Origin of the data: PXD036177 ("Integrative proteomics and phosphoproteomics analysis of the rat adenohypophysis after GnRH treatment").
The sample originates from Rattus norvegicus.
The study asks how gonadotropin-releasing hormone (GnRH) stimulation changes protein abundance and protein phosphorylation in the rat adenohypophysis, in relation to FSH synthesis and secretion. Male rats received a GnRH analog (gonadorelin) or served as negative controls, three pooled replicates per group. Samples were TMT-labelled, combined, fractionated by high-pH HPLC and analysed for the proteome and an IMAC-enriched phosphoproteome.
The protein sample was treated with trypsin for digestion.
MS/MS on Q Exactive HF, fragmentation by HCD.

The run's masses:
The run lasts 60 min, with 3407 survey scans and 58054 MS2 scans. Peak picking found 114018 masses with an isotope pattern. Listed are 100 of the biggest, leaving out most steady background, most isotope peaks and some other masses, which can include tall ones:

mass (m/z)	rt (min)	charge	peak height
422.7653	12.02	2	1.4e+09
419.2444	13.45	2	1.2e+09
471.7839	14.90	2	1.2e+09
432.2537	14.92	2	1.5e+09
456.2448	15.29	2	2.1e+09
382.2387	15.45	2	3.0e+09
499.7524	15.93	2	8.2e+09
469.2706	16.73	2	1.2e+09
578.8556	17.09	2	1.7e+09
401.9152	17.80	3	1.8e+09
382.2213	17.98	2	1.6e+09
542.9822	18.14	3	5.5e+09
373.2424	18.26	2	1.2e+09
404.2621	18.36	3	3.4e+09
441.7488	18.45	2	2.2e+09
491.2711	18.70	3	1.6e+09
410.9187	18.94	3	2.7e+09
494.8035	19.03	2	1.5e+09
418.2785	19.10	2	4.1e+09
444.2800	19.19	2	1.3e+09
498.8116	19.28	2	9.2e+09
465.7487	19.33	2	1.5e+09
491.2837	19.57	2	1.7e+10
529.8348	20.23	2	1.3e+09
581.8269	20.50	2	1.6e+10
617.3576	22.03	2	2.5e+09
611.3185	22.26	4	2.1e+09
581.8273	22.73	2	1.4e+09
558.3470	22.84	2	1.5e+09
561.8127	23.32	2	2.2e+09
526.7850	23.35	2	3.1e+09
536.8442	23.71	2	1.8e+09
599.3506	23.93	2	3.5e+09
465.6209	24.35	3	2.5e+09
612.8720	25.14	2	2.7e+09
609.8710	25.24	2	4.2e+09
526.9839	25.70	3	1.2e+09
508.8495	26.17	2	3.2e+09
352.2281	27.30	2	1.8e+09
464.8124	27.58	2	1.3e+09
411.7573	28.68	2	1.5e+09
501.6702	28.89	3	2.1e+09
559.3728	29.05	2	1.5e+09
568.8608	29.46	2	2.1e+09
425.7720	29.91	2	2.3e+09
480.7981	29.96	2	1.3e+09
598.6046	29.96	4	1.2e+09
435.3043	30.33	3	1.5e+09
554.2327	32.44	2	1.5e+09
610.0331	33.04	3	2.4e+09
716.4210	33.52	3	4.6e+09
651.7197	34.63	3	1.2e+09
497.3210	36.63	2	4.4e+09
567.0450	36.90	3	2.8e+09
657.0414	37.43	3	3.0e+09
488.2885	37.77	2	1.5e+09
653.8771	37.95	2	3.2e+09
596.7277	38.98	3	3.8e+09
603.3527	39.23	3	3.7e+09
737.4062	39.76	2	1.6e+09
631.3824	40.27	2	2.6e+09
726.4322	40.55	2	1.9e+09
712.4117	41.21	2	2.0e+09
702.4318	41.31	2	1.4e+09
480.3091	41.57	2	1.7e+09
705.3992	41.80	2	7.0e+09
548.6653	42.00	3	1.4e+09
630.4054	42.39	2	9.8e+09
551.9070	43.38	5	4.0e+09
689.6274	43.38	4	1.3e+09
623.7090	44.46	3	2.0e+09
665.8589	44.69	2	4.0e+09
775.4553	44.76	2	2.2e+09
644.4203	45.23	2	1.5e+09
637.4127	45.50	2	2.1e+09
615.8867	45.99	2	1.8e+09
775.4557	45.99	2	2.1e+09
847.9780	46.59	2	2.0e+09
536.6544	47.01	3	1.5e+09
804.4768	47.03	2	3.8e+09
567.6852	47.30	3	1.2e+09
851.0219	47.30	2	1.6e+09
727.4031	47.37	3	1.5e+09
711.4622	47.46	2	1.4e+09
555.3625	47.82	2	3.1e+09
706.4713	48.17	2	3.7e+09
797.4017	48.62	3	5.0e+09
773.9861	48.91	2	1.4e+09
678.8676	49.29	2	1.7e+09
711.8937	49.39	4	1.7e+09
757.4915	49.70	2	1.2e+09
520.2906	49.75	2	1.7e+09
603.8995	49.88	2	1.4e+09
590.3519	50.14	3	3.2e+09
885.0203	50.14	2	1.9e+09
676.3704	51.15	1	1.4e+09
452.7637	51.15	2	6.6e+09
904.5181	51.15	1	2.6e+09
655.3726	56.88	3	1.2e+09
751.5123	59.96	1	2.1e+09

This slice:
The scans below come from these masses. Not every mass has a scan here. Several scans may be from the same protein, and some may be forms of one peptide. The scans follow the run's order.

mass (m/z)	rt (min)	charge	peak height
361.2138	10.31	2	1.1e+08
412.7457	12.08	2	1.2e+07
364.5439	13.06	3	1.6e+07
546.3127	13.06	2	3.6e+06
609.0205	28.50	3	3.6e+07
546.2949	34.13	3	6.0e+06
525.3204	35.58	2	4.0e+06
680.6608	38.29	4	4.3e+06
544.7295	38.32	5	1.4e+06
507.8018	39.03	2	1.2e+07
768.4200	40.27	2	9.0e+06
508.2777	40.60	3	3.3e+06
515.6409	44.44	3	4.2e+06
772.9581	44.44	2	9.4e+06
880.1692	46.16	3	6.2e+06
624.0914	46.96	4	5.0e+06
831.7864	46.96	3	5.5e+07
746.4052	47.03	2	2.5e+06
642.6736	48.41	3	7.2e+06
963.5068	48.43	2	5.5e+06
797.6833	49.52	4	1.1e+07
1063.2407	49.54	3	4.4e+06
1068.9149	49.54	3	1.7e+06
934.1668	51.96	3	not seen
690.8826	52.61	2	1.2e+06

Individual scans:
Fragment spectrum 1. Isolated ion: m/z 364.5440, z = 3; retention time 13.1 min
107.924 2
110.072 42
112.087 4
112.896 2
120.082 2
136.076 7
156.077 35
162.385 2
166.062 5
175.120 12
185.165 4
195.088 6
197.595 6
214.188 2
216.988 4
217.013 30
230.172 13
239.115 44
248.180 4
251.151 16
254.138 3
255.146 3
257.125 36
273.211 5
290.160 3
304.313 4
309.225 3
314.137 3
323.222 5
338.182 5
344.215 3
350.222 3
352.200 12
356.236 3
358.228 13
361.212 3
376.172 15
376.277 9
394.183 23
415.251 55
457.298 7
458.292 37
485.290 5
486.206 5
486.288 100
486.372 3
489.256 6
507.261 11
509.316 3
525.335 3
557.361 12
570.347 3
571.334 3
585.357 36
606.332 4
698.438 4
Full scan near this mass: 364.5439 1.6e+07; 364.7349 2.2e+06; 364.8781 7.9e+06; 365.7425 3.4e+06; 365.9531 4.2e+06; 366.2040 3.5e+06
Top candidate: [+229.1629]-GAGAVIHTH
Chance of being right: 99%
Peaks accounted for: [(486.29, "b4"), (415.25, "b3"), (239.12, "y2-18"), (110.07, "H immonium"), (458.29, "a4"), (257.13, "y2"), (585.36, "b5"), (156.08, "y1"), (394.18, "y3"), (251.15, "internal IH"), (376.17, "y3-18"), (230.17, "intact tag"), (358.23, "b2"), (557.36, "a5"), (352.20, "internal IHT"), (507.26, "y4"), (489.26, "y4-18"), (197.60, "y3^2"), (698.44, "b6"), (606.33, "y5"), (254.14, "y4^2")]

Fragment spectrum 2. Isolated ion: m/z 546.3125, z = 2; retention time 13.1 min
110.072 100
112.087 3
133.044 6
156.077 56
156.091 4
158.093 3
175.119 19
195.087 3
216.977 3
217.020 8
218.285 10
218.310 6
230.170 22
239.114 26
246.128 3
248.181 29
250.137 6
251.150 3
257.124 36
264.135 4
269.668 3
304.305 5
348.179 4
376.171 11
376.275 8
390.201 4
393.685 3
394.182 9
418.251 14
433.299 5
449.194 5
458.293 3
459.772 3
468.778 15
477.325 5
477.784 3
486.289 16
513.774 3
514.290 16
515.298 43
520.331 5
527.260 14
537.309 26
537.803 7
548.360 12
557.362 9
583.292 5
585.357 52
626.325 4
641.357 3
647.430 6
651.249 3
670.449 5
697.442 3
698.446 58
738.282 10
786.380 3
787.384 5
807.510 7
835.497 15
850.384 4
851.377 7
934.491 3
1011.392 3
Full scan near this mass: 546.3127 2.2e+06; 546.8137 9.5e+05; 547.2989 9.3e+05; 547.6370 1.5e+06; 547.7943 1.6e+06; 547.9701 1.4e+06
The same neutral mass as scan 1, in a different charge state and at about the same time. Recurring here: that scan's b4, b5, b6, y1, y2 and y3.
Top candidate: [+229.1629]-GAGAVIHTH
Chance of being right: 95%
Peaks accounted for: [(110.07, "H immonium"), (698.45, "b6"), (156.08, "y1"), (585.36, "b5"), (257.12, "y2"), (239.11, "y2-18"), (537.31, "precursor-18^2"), (230.17, "intact tag"), (486.29, "b4"), (835.50, "b7"), (468.78, "b8^2"), (418.25, "b7^2"), (376.17, "y3-18"), (394.18, "y3"), (557.36, "a5"), (807.51, "a7"), (537.80, "precursor-17^2"), (670.45, "a6"), (458.29, "a4"), (459.77, "b8-18^2"), (251.15, "internal IH")]

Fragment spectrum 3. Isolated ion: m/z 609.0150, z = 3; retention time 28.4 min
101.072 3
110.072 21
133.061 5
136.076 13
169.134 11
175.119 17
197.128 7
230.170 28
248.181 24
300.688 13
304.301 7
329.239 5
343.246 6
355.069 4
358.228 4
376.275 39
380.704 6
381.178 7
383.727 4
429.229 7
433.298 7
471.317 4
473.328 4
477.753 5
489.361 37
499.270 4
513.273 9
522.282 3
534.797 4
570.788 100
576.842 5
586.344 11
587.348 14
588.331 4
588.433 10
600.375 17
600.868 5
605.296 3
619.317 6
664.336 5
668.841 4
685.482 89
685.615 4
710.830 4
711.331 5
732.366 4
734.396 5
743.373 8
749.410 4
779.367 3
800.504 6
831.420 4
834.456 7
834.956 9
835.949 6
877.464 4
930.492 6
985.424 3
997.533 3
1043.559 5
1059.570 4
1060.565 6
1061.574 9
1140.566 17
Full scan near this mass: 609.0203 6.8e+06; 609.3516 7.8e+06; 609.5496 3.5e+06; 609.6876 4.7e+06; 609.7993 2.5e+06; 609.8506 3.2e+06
Top candidate: [+229.1629]-VRDC[+57.0215]PPADPVIK[+229.1629]
Chance of being right: 90%
Peaks accounted for: [(570.79, "b8^2"), (685.48, "y4"), (376.28, "y1"), (489.36, "y2"), (230.17, "intact tag"), (600.38, "b3"), (1140.57, "b8"), (300.69, "b3^2"), (169.13, "internal PV-28"), (588.43, "y3"), (513.27, "b7^2"), (743.37, "b4-17"), (429.23, "b5^2"), (197.13, "internal PV"), (381.18, "internal PPAD"), (343.25, "y4^2"), (619.32, "b9^2"), (800.50, "y5"), (380.70, "b4^2"), (477.75, "b6^2"), (329.24, "b1"), (668.84, "b10^2")]

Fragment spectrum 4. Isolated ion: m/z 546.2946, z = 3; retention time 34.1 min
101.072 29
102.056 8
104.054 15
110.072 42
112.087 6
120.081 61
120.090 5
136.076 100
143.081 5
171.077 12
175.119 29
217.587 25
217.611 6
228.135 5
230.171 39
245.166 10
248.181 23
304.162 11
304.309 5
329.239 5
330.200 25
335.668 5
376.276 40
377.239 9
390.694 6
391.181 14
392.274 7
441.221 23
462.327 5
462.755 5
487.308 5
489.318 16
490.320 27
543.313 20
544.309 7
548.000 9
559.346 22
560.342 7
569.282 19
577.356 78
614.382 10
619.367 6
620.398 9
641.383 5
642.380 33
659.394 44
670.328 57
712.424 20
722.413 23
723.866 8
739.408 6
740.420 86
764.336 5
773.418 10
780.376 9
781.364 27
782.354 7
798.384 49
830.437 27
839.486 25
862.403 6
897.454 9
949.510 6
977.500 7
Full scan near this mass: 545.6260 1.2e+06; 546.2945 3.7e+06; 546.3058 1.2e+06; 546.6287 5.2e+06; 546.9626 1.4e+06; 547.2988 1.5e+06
Top candidate: [+229.1629]-FLSYVQTQHER
Chance of being right: 99%
Peaks accounted for: [(136.08, "Y immonium"), (740.42, "b4"), (577.36, "b3"), (120.08, "F immonium"), (670.33, "y5"), (798.38, "y6"), (110.07, "H immonium"), (230.17, "intact tag"), (101.07, "Q immonium"), (175.12, "y1"), (781.36, "y6-17"), (490.32, "b2"), (839.49, "b5"), (722.41, "b4-18"), (441.22, "y3"), (559.35, "b3-18"), (712.42, "a4"), (569.28, "y4"), (391.18, "y6-17^2"), (304.16, "y2"), (897.45, "y7"), (377.24, "b1"), (780.38, "y6-18"), (102.06, "E immonium"), (112.09, "R-17 immonium"), (390.69, "y6-18^2"), (462.33, "a2"), (335.67, "y5^2"), (228.14, "internal VQ")]

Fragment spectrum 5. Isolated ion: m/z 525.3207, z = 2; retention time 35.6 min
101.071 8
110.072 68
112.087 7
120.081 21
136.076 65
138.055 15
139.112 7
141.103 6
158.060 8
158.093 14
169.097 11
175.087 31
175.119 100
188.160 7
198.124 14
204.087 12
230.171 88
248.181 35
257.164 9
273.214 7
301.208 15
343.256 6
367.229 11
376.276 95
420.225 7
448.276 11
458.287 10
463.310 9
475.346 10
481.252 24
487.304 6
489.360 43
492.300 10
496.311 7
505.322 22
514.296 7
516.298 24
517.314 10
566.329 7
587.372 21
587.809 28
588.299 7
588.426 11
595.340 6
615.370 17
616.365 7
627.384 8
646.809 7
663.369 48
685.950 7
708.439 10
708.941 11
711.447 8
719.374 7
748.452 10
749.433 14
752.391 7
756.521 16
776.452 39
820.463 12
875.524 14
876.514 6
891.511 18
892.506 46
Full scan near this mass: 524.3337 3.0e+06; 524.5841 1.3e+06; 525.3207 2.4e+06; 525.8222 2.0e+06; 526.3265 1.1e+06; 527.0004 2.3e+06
Top candidate: [+229.1629]-AFTNLVR
Chance of being right: 95%
Peaks accounted for: [(175.12, "y1"), (230.17, "intact tag"), (663.37, "b4"), (776.45, "b5"), (120.08, "F immonium"), (301.21, "b1"), (749.43, "y6"), (875.52, "b6"), (158.09, "y1-17"), (448.28, "b2"), (748.45, "a5"), (257.16, "y2-17"), (273.21, "a1"), (112.09, "R-17 immonium")]

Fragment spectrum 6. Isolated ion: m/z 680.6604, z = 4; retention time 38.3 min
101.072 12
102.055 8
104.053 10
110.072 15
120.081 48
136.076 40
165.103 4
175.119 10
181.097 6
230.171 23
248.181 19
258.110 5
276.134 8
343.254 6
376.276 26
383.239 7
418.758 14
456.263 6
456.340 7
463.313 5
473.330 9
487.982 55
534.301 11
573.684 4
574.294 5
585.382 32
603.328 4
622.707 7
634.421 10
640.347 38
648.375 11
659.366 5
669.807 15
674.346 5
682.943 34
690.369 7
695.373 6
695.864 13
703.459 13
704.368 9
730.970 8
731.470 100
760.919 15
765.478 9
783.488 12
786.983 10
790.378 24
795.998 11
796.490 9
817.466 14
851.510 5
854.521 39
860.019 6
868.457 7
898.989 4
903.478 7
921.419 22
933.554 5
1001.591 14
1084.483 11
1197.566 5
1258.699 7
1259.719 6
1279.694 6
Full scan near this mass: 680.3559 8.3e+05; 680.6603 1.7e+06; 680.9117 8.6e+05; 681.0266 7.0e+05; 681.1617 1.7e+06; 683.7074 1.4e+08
Top candidate: [+229.1629]-ILEPTAFQEPPPK[+229.1629]PSRPK[+229.1629]
Chance of being right: 99%
Peaks accounted for: [(731.47, "y9^2"), (487.98, "y9^3"), (120.08, "F immonium"), (854.52, "b6"), (682.94, "y8^2"), (585.38, "b3"), (376.28, "y1"), (230.17, "intact tag"), (1001.59, "b7"), (101.07, "Q immonium"), (783.49, "b5"), (796.00, "y10^2"), (634.42, "y7^2"), (786.98, "y10-18^2"), (765.48, "b5-18"), (796.49, "y5-17"), (473.33, "y2"), (276.13, "internal FQ"), (102.06, "E immonium"), (1258.70, "b9"), (456.34, "b2"), (622.71, "y12^3"), (343.25, "b1"), (860.02, "y11^2"), (851.51, "y11-17^2"), (933.55, "y12^2"), (258.11, "internal QE"), (573.68, "y11^3")]
Looks chimeric with: [+229.1629]-GGETSEMYLIQPDTSSK[+229.1629]PYR, 4+, precursor 680.10. Ions: y1 175.12, b6 790.38, b7 921.42, b8 1084.48, b9 1197.57, y9 1279.69

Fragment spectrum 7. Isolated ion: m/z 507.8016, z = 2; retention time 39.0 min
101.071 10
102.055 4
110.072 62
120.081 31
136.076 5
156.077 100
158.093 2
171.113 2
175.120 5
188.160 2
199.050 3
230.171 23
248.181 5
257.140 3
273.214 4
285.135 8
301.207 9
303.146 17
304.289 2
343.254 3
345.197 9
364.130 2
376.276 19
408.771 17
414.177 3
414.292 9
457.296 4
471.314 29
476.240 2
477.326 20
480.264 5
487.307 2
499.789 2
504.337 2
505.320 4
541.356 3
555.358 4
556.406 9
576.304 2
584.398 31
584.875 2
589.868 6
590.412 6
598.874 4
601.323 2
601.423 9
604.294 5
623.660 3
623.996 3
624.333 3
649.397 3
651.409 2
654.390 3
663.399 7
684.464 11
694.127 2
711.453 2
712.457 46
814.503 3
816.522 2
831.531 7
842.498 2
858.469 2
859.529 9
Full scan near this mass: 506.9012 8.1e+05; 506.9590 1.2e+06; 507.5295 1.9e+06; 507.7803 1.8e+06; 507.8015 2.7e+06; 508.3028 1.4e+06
Top candidate: [+229.1629]-ALGLQFH
Chance of being right: 98%
Peaks accounted for: [(156.08, "y1"), (110.07, "H immonium"), (712.46, "b5"), (120.08, "F immonium"), (584.40, "b4"), (471.31, "b3"), (230.17, "intact tag"), (303.15, "y2"), (684.46, "a5"), (101.07, "Q immonium"), (301.21, "b1"), (859.53, "b6"), (556.41, "a4"), (414.29, "b2"), (285.14, "y2-18"), (831.53, "a6"), (273.21, "a1"), (414.18, "y3-17"), (171.11, "internal LG"), (842.50, "b6-17")]

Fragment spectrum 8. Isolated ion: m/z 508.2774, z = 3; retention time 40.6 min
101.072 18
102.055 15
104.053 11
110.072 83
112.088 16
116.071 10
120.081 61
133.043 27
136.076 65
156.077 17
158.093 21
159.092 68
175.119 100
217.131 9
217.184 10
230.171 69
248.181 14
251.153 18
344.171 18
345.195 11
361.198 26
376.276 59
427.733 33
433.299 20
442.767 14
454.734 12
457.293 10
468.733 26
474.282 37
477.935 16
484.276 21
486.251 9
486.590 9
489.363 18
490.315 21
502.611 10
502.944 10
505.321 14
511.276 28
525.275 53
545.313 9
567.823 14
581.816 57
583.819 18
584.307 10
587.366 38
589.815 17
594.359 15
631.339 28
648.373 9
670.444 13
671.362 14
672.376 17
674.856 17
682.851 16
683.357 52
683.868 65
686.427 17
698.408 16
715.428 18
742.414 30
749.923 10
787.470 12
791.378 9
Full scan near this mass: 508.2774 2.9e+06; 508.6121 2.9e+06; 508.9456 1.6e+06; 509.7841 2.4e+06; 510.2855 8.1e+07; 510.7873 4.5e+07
Top candidate: [+229.1629]-DRFC[+57.0215]QLLWR
Chance of being right: 99%
Peaks accounted for: [(175.12, "y1"), (230.17, "intact tag"), (159.09, "W immonium"), (120.08, "F immonium"), (581.82, "b7^2"), (525.28, "b6^2"), (587.37, "y4"), (474.28, "y3"), (631.34, "b3-17"), (133.04, "C(cam) immonium"), (361.20, "y2"), (468.73, "b5^2"), (158.09, "y1-17"), (484.28, "b2-17"), (344.17, "y2-17"), (715.43, "y5"), (251.15, "b2^2"), (101.07, "Q immonium"), (589.82, "y8^2"), (674.86, "b8^2"), (112.09, "R-17 immonium"), (345.20, "b1"), (648.37, "b3"), (791.38, "b4-17")]

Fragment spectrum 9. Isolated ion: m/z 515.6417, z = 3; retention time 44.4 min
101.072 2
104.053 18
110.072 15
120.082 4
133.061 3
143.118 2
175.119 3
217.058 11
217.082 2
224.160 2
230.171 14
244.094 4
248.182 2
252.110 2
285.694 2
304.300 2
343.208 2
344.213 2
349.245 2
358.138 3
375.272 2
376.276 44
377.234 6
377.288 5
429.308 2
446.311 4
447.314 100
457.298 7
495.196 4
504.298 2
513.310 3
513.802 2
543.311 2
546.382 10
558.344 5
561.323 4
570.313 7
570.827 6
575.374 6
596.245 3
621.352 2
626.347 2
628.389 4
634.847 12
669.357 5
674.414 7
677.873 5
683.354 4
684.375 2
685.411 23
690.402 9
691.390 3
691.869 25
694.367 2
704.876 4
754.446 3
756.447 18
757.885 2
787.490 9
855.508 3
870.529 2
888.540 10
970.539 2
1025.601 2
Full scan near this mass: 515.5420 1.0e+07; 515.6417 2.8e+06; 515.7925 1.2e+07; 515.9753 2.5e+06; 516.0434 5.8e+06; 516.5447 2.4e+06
Top candidate: [+229.1629]-NLLDAVDQAK[+229.1629]
Chance of being right: 99%
Peaks accounted for: [(447.31, "y2"), (376.28, "y1"), (685.41, "b4"), (756.45, "b5"), (230.17, "intact tag"), (690.40, "y4"), (457.30, "b2"), (575.37, "y3"), (558.34, "y3-17"), (244.09, "internal DQ"), (855.51, "b6"), (344.21, "b1"), (101.07, "Q immonium"), (970.54, "b7"), (224.16, "y2^2"), (429.31, "a2")]

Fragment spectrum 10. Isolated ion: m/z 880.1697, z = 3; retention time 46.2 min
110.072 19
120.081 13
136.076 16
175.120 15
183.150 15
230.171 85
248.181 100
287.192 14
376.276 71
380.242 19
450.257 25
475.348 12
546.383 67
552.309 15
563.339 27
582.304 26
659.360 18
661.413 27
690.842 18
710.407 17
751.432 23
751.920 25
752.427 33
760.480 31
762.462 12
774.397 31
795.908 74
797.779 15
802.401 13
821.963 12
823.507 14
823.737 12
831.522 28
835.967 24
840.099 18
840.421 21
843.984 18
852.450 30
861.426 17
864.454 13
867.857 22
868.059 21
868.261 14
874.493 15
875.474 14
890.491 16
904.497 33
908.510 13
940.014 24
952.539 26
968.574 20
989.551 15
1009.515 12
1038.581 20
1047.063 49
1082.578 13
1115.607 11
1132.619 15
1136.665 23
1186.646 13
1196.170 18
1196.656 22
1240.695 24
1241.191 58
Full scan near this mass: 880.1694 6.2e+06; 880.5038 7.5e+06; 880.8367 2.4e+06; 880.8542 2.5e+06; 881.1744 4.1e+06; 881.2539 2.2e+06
Top candidate: TK[+229.1629]GYIFLEYASPAHAVDAVK[+229.1629]
Chance of being right: 80%
Peaks accounted for: [(230.17, "intact tag"), (376.28, "y1"), (546.38, "y3"), (1047.06, "b17^2"), (752.43, "b11^2 isotope"), (904.50, "b14^2"), (760.48, "y5"), (831.52, "y6"), (661.41, "y4"), (751.92, "b11^2"), (940.01, "b15^2"), (835.97, "b13^2"), (1136.67, "y9"), (968.57, "y7"), (110.07, "H immonium"), (136.08, "Y immonium"), (874.49, "precursor-17^3"), (989.55, "b16^2"), (120.08, "F immonium"), (1082.58, "b18^2"), (475.35, "y2")]

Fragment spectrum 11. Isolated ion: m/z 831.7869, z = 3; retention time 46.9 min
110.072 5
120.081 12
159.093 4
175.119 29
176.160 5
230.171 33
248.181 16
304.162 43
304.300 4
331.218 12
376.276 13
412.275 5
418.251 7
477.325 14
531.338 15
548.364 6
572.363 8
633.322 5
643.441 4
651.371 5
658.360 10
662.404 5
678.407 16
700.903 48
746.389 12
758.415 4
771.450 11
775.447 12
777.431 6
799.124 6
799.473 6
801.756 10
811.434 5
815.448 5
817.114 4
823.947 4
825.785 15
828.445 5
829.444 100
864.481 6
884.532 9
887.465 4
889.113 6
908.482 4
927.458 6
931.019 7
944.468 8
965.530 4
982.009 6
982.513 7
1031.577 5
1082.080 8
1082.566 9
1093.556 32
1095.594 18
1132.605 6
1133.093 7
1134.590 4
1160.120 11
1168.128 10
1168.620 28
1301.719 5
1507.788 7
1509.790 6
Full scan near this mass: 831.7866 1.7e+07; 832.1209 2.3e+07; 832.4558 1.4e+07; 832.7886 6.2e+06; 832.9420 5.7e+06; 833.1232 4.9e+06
Top candidate: [+229.1629]-TSIFWNDVK[+229.1629]DPVSIEER
Chance of being right: 99%
Peaks accounted for: [(829.44, "y7"), (700.90, "y10^2"), (304.16, "y2"), (230.17, "intact tag"), (1093.56, "b7"), (175.12, "y1"), (1095.59, "b15^2"), (678.41, "b4"), (825.79, "precursor-18^3"), (531.34, "b3"), (775.45, "b9^2"), (331.22, "b1"), (120.08, "F immonium"), (1160.12, "b16^2"), (944.47, "y8"), (572.36, "internal DVK[+229.1629]"), (1082.08, "y16^2"), (982.51, "y14^2 isotope"), (931.02, "b12^2"), (418.25, "b2"), (864.48, "b5"), (982.01, "y14^2"), (927.46, "y8-17"), (811.43, "y7-18"), (633.32, "y5"), (1301.72, "y9"), (815.45, "y12^2"), (651.37, "y9^2"), (908.48, "y13^2"), (159.09, "W immonium"), (965.53, "b13-18^2"), (823.95, "b10-18^2"), (758.42, "y11^2")]

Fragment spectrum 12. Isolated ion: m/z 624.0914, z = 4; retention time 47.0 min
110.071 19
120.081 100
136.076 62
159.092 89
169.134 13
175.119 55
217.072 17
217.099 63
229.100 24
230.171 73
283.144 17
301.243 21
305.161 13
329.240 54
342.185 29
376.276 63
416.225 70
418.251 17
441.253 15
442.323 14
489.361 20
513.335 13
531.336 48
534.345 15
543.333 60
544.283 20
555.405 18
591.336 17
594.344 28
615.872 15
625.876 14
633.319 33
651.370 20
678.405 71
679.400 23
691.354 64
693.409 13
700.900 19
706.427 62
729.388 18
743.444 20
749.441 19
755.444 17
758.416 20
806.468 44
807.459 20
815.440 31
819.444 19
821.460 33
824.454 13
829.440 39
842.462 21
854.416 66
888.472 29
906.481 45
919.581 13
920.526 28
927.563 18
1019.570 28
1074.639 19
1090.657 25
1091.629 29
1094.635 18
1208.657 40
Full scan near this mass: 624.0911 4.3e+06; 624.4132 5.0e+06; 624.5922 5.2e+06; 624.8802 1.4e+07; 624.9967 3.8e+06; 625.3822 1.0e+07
The same neutral mass as scan 11, in a different charge state and at about the same time. Recurring here: that scan's b4, y1, y5, y7, y9^2, y10^2, y11^2 and y12^2.
Top candidate: [+229.1629]-TSIFWNDVK[+229.1629]DPVSIEER
Chance of being right: 99%
Peaks accounted for: [(120.08, "F immonium"), (159.09, "W immonium"), (230.17, "intact tag"), (678.41, "b4"), (175.12, "y1"), (531.34, "b3"), (829.44, "y7"), (633.32, "y5"), (815.44, "y12^2"), (651.37, "y9^2"), (758.42, "y11^2"), (700.90, "y10^2"), (418.25, "b2"), (824.45, "b10-17^2")]

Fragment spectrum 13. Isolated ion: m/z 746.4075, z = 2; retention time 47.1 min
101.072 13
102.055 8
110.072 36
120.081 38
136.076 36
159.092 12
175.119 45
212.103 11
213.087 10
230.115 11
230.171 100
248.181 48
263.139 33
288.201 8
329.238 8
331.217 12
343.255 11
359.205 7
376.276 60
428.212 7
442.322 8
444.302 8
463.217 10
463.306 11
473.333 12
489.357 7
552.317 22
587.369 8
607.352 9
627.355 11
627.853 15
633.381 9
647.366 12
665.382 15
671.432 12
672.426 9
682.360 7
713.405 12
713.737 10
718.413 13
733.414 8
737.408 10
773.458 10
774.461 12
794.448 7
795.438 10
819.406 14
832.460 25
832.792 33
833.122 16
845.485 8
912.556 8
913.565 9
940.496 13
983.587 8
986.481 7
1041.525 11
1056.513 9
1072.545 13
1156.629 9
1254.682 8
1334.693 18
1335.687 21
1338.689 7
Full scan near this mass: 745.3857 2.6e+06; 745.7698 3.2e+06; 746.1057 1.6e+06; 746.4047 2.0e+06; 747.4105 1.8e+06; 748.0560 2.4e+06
Top candidate: [+229.1629]-TLYFADTYLR
Chance of being right: 99%
Peaks accounted for: [(230.17, "intact tag"), (175.12, "y1"), (120.08, "F immonium"), (136.08, "Y immonium"), (552.32, "y4"), (940.50, "b6"), (331.22, "b1"), (1041.53, "b7"), (737.41, "precursor-18^2"), (444.30, "b2"), (288.20, "y2")]

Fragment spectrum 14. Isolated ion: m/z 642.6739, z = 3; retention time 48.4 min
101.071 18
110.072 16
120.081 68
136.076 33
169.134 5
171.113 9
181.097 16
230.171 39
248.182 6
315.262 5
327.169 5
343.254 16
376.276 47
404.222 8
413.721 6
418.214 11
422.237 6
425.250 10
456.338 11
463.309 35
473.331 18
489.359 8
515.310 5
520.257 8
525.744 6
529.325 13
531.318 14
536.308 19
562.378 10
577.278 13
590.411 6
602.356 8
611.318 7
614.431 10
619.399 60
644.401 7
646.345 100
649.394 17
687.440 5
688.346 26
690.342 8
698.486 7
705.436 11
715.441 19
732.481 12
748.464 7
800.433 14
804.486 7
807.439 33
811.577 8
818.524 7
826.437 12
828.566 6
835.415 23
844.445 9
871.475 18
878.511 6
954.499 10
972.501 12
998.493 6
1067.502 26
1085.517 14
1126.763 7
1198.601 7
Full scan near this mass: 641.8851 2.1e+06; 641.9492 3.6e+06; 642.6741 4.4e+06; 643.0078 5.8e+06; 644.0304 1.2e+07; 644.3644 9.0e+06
Top candidate: [+229.1629]-MGLDPTQFPVGEHGIV
Chance of being right: 90%
Peaks accounted for: [(646.35, "b4"), (120.08, "F immonium"), (230.17, "intact tag"), (807.44, "y8"), (101.07, "Q immonium"), (110.07, "H immonium"), (531.32, "b3"), (577.28, "internal PVGEHG"), (826.44, "b6-18"), (972.50, "b7"), (425.25, "y4"), (954.50, "y9"), (844.45, "b6"), (404.22, "y8^2"), (611.32, "y6"), (1198.60, "b9-18"), (327.17, "internal PTQ")]

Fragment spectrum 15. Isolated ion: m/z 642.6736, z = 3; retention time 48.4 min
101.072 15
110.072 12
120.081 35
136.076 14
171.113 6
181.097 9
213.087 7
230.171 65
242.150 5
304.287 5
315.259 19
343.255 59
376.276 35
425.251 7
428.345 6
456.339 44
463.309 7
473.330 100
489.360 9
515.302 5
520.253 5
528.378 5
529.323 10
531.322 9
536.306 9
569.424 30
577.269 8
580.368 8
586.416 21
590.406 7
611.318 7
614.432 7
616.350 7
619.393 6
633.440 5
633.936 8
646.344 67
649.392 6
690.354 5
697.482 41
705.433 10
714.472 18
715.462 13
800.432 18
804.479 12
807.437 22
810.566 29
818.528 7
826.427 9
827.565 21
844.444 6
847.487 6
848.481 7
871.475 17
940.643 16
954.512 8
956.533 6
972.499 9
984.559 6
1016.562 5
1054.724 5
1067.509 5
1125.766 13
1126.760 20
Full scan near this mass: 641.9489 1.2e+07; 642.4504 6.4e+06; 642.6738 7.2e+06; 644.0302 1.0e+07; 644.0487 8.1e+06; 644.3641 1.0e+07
Same precursor as scan 14 and at about the same time. Recurring here: that scan's b3, b4, b6, b7, y4, y6, y8 and y9.
Top candidate: [+229.1629]-MGLDPTQFPVGEHGIV
Chance of being right: 90%
Peaks accounted for: [(646.34, "b4"), (230.17, "intact tag"), (120.08, "F immonium"), (807.44, "y8"), (101.07, "Q immonium"), (110.07, "H immonium"), (972.50, "b7"), (531.32, "b3"), (826.43, "b6-18"), (954.51, "y9"), (425.25, "y4"), (611.32, "y6"), (844.44, "b6")]

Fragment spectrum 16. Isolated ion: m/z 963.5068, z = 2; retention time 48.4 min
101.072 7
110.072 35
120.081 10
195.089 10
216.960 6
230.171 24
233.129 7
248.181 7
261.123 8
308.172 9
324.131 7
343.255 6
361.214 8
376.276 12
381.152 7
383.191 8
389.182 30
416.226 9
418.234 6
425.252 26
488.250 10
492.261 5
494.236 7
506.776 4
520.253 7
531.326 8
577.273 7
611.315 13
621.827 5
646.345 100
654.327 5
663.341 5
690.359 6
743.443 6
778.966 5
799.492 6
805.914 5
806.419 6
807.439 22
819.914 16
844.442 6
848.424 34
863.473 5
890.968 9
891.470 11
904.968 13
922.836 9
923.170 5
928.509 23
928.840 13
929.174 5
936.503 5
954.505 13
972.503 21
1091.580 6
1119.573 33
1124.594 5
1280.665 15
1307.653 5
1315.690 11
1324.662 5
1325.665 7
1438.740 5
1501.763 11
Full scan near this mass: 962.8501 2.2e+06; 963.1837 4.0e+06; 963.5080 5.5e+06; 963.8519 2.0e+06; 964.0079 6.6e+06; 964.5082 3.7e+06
The same neutral mass as scan 15, at another charge and at about the same time. The peaks in common include scan 15's b4, b6, b7, y4, y6, y8 and y9.
Top candidate: [+229.1629]-MGLDPTQFPVGEHGIV
Chance of being right: 99%
Peaks accounted for: [(646.35, "b4"), (110.07, "H immonium"), (848.42, "b14^2"), (1119.57, "b8"), (425.25, "y4"), (230.17, "intact tag"), (807.44, "y8"), (972.50, "b7"), (819.91, "b13^2"), (1280.67, "y12"), (954.51, "y9"), (904.97, "b15^2"), (611.32, "y6"), (1315.69, "b10"), (1501.76, "b12"), (120.08, "F immonium"), (195.09, "internal HG"), (308.17, "internal HGI"), (361.21, "b1"), (383.19, "internal GLDP"), (381.15, "internal GEHG"), (577.27, "internal PVGEHG"), (101.07, "Q immonium"), (324.13, "internal GEH"), (520.25, "internal PVGEH"), (1091.58, "a8"), (418.23, "b2"), (844.44, "b6"), (936.50, "y9-18")]

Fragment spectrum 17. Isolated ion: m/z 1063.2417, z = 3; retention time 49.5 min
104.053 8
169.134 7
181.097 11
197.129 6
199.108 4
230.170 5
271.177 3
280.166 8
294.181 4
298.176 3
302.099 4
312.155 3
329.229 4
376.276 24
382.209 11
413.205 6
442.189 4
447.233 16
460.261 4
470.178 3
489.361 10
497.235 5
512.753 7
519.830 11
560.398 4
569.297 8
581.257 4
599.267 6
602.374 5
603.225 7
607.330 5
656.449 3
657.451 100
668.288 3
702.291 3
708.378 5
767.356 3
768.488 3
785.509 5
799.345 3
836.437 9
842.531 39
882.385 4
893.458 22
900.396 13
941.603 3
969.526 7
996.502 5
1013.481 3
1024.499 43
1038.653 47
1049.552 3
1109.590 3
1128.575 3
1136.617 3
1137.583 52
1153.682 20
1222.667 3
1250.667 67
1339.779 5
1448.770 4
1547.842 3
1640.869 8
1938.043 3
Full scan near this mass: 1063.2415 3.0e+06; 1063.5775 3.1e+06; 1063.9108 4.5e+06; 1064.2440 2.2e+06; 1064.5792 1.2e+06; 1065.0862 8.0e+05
Top candidate: [+229.1629]-TEFTQGMILPTVN[+0.9840]GESVDPVGQPALK[+229.1629]
Chance of being right: 95%
Peaks accounted for: [(657.45, "y4"), (1250.67, "b9"), (1137.58, "b8"), (1038.65, "y8"), (1024.50, "b7"), (842.53, "y6"), (376.28, "y1"), (893.46, "b6"), (1153.68, "y9"), (519.83, "y8^2"), (382.21, "internal PVGQ"), (181.10, "internal PT-18"), (489.36, "y2"), (836.44, "b5"), (280.17, "internal PTV-18"), (104.05, "M immonium"), (1640.87, "y14"), (169.13, "internal PV-28"), (969.53, "y17^2"), (599.27, "internal PTVN[+0.9840]GE"), (413.21, "internal PTVN[+0.9840]"), (197.13, "internal PV"), (607.33, "b3"), (996.50, "a7"), (708.38, "b4"), (230.17, "intact tag"), (1339.78, "y11"), (785.51, "y5"), (329.23, "y4^2"), (302.10, "internal N[+0.9840]GE"), (199.11, "internal PT"), (560.40, "y3"), (460.26, "b2"), (1448.77, "b11"), (1547.84, "b12"), (941.60, "y7"), (312.16, "internal VDP"), (1938.04, "y17"), (298.18, "internal PTV"), (1109.59, "a8"), (768.49, "y5-17"), (1222.67, "a9")]

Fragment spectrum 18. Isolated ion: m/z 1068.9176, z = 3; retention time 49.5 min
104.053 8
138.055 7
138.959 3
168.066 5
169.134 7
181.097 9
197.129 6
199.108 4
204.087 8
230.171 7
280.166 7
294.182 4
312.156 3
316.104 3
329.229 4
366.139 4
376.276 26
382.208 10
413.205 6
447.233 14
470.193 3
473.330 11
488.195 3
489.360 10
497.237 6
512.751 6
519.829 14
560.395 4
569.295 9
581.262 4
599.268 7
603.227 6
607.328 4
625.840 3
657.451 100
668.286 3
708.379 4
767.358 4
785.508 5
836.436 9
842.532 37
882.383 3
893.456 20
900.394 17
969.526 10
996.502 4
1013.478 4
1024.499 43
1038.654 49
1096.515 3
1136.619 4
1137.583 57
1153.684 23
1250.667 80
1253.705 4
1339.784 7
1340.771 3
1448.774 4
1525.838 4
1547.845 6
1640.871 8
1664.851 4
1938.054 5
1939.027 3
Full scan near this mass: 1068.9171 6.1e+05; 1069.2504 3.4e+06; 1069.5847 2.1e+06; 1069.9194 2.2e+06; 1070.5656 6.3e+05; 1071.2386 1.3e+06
Top candidate: [+229.1629]-TEFTQGMILP[+15.9949]TVNGESVDPVGQPALK[+229.1629] picked at isotope +2
Chance of being right: 90%
Peaks accounted for: [(657.45, "y4"), (1250.67, "b9"), (1137.58, "b8"), (1038.65, "y8"), (1024.50, "b7"), (842.53, "y6"), (376.28, "y1"), (1153.68, "y9"), (893.46, "b6"), (519.83, "y8^2"), (382.21, "internal PVGQ"), (489.36, "y2"), (836.44, "b5"), (104.05, "M immonium"), (1339.78, "y11"), (230.17, "intact tag"), (169.13, "internal PV-28"), (197.13, "internal PV"), (785.51, "y5"), (329.23, "y4^2"), (708.38, "b4"), (607.33, "b3"), (996.50, "a7"), (1525.84, "y13"), (560.40, "y3"), (312.16, "internal VDP")]

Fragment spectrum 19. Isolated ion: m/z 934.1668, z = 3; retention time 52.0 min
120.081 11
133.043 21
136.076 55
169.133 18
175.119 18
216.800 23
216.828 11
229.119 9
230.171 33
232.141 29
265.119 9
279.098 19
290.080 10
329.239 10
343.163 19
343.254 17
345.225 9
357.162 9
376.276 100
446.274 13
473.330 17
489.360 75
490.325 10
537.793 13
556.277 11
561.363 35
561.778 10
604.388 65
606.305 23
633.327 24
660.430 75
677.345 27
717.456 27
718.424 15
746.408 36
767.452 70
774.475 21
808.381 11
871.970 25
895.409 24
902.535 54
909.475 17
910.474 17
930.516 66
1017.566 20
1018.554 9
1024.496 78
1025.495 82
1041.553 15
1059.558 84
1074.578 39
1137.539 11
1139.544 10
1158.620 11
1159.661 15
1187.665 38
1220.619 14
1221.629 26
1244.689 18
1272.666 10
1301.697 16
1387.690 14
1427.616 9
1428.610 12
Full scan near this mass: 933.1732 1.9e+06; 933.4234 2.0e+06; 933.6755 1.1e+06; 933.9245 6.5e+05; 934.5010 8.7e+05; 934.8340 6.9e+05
Top candidate: [+229.1629]-IFAVGGQNGLGGLDNVEYYDIK[+229.1629]
Chance of being right: 99%
Peaks accounted for: [(376.28, "y1"), (1059.56, "y6"), (660.43, "b4"), (489.36, "y2"), (767.45, "y4"), (930.52, "y5"), (604.39, "y3"), (136.08, "Y immonium"), (902.54, "b7"), (561.36, "b3"), (230.17, "intact tag"), (717.46, "b5"), (774.48, "b6"), (343.16, "internal LDN"), (279.10, "internal YD"), (343.25, "b1"), (1041.55, "y6-18"), (1220.62, "y21-18^2"), (1387.69, "y9"), (120.08, "F immonium"), (1158.62, "y7"), (1272.67, "y8"), (490.33, "b2"), (229.12, "internal LD")]

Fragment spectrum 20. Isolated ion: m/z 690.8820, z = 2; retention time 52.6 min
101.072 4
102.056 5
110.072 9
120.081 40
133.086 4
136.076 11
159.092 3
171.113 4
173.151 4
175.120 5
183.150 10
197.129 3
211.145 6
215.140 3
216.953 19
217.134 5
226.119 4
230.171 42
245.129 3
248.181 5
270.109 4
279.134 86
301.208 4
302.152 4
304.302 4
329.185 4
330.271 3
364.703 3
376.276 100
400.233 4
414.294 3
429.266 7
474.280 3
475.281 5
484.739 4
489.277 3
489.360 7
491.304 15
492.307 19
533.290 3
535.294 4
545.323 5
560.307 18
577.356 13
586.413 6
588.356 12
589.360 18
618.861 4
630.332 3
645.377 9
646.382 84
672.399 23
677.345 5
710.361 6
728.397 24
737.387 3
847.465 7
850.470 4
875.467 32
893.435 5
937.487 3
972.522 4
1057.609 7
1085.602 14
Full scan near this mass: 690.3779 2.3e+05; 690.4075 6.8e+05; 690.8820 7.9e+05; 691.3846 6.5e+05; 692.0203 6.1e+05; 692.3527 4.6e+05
Top candidate: unidentified

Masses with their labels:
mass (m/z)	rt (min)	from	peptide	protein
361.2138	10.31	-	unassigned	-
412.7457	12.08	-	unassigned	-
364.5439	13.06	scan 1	[+229.1629]-GAGAVIHTH	Apip
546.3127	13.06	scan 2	[+229.1629]-GAGAVIHTH	Apip
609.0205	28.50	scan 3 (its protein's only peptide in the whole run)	[+229.1629]-VRDC[+57.0215]PPADPVIK[+229.1629]	Gstt1 (rests on one peptide)
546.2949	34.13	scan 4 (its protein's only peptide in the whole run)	[+229.1629]-FLSYVQTQHER	Coq5 (rests on one peptide)
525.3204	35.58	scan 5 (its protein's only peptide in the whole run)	[+229.1629]-AFTNLVR	Vezt (rests on one peptide)
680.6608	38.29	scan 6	[+229.1629]-ILEPTAFQEPPPK[+229.1629]PSRPK[+229.1629]	Ptk2b
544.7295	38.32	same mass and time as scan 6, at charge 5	[+229.1629]-ILEPTAFQEPPPK[+229.1629]PSRPK[+229.1629]	Ptk2b
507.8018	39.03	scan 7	[+229.1629]-ALGLQFH	Timm44
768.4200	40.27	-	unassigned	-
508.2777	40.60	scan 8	[+229.1629]-DRFC[+57.0215]QLLWR	Eif3b
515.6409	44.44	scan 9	[+229.1629]-NLLDAVDQAK[+229.1629]	Ptk2b
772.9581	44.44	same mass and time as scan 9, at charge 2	[+229.1629]-NLLDAVDQAK[+229.1629]	Ptk2b
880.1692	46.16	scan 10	TK[+229.1629]GYIFLEYASPAHAVDAVK[+229.1629] (uncertain)	Eif3b, if the peptide is right
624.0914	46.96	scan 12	[+229.1629]-TSIFWNDVK[+229.1629]DPVSIEER	Eif3b
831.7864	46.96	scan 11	[+229.1629]-TSIFWNDVK[+229.1629]DPVSIEER	Eif3b
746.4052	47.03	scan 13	[+229.1629]-TLYFADTYLR	Llgl2
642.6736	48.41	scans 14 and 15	[+229.1629]-MGLDPTQFPVGEHGIV	Apip
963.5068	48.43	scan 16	[+229.1629]-MGLDPTQFPVGEHGIV	Apip
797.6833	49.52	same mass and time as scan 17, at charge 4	[+229.1629]-TEFTQGMILPTVN[+0.9840]GESVDPVGQPALK[+229.1629]	Ahsa1
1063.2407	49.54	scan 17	[+229.1629]-TEFTQGMILPTVN[+0.9840]GESVDPVGQPALK[+229.1629]	Ahsa1
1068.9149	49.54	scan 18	[+229.1629]-TEFTQGMILP[+15.9949]TVNGESVDPVGQPALK[+229.1629] picked at isotope +2	Ahsa1
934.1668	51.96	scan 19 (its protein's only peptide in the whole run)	[+229.1629]-IFAVGGQNGLGGLDNVEYYDIK[+229.1629]	Klhl7 (rests on one peptide)
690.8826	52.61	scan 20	unassigned	-

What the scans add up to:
- Scans 1, 2, 14, 15 and 16: 2 peptides of Methylthioribulose-1-phosphate dehydratase (Apip, D3ZUI1). These scans cover residues 108-116 and 226-241 of its 241 residues.
- Scans 6 and 9: 2 peptides of Protein-tyrosine kinase 2-beta (Ptk2b, P70600). These scans cover residues 704-721 and 989-998 of its 1009 residues.
- Scans 8, 11 and 12: 2 peptides of Eukaryotic translation initiation factor 3 subunit B (Eif3b, Q4G061). These scans cover residues 299-315 and 680-688 of its 797 residues. Scan 10 may belong here too.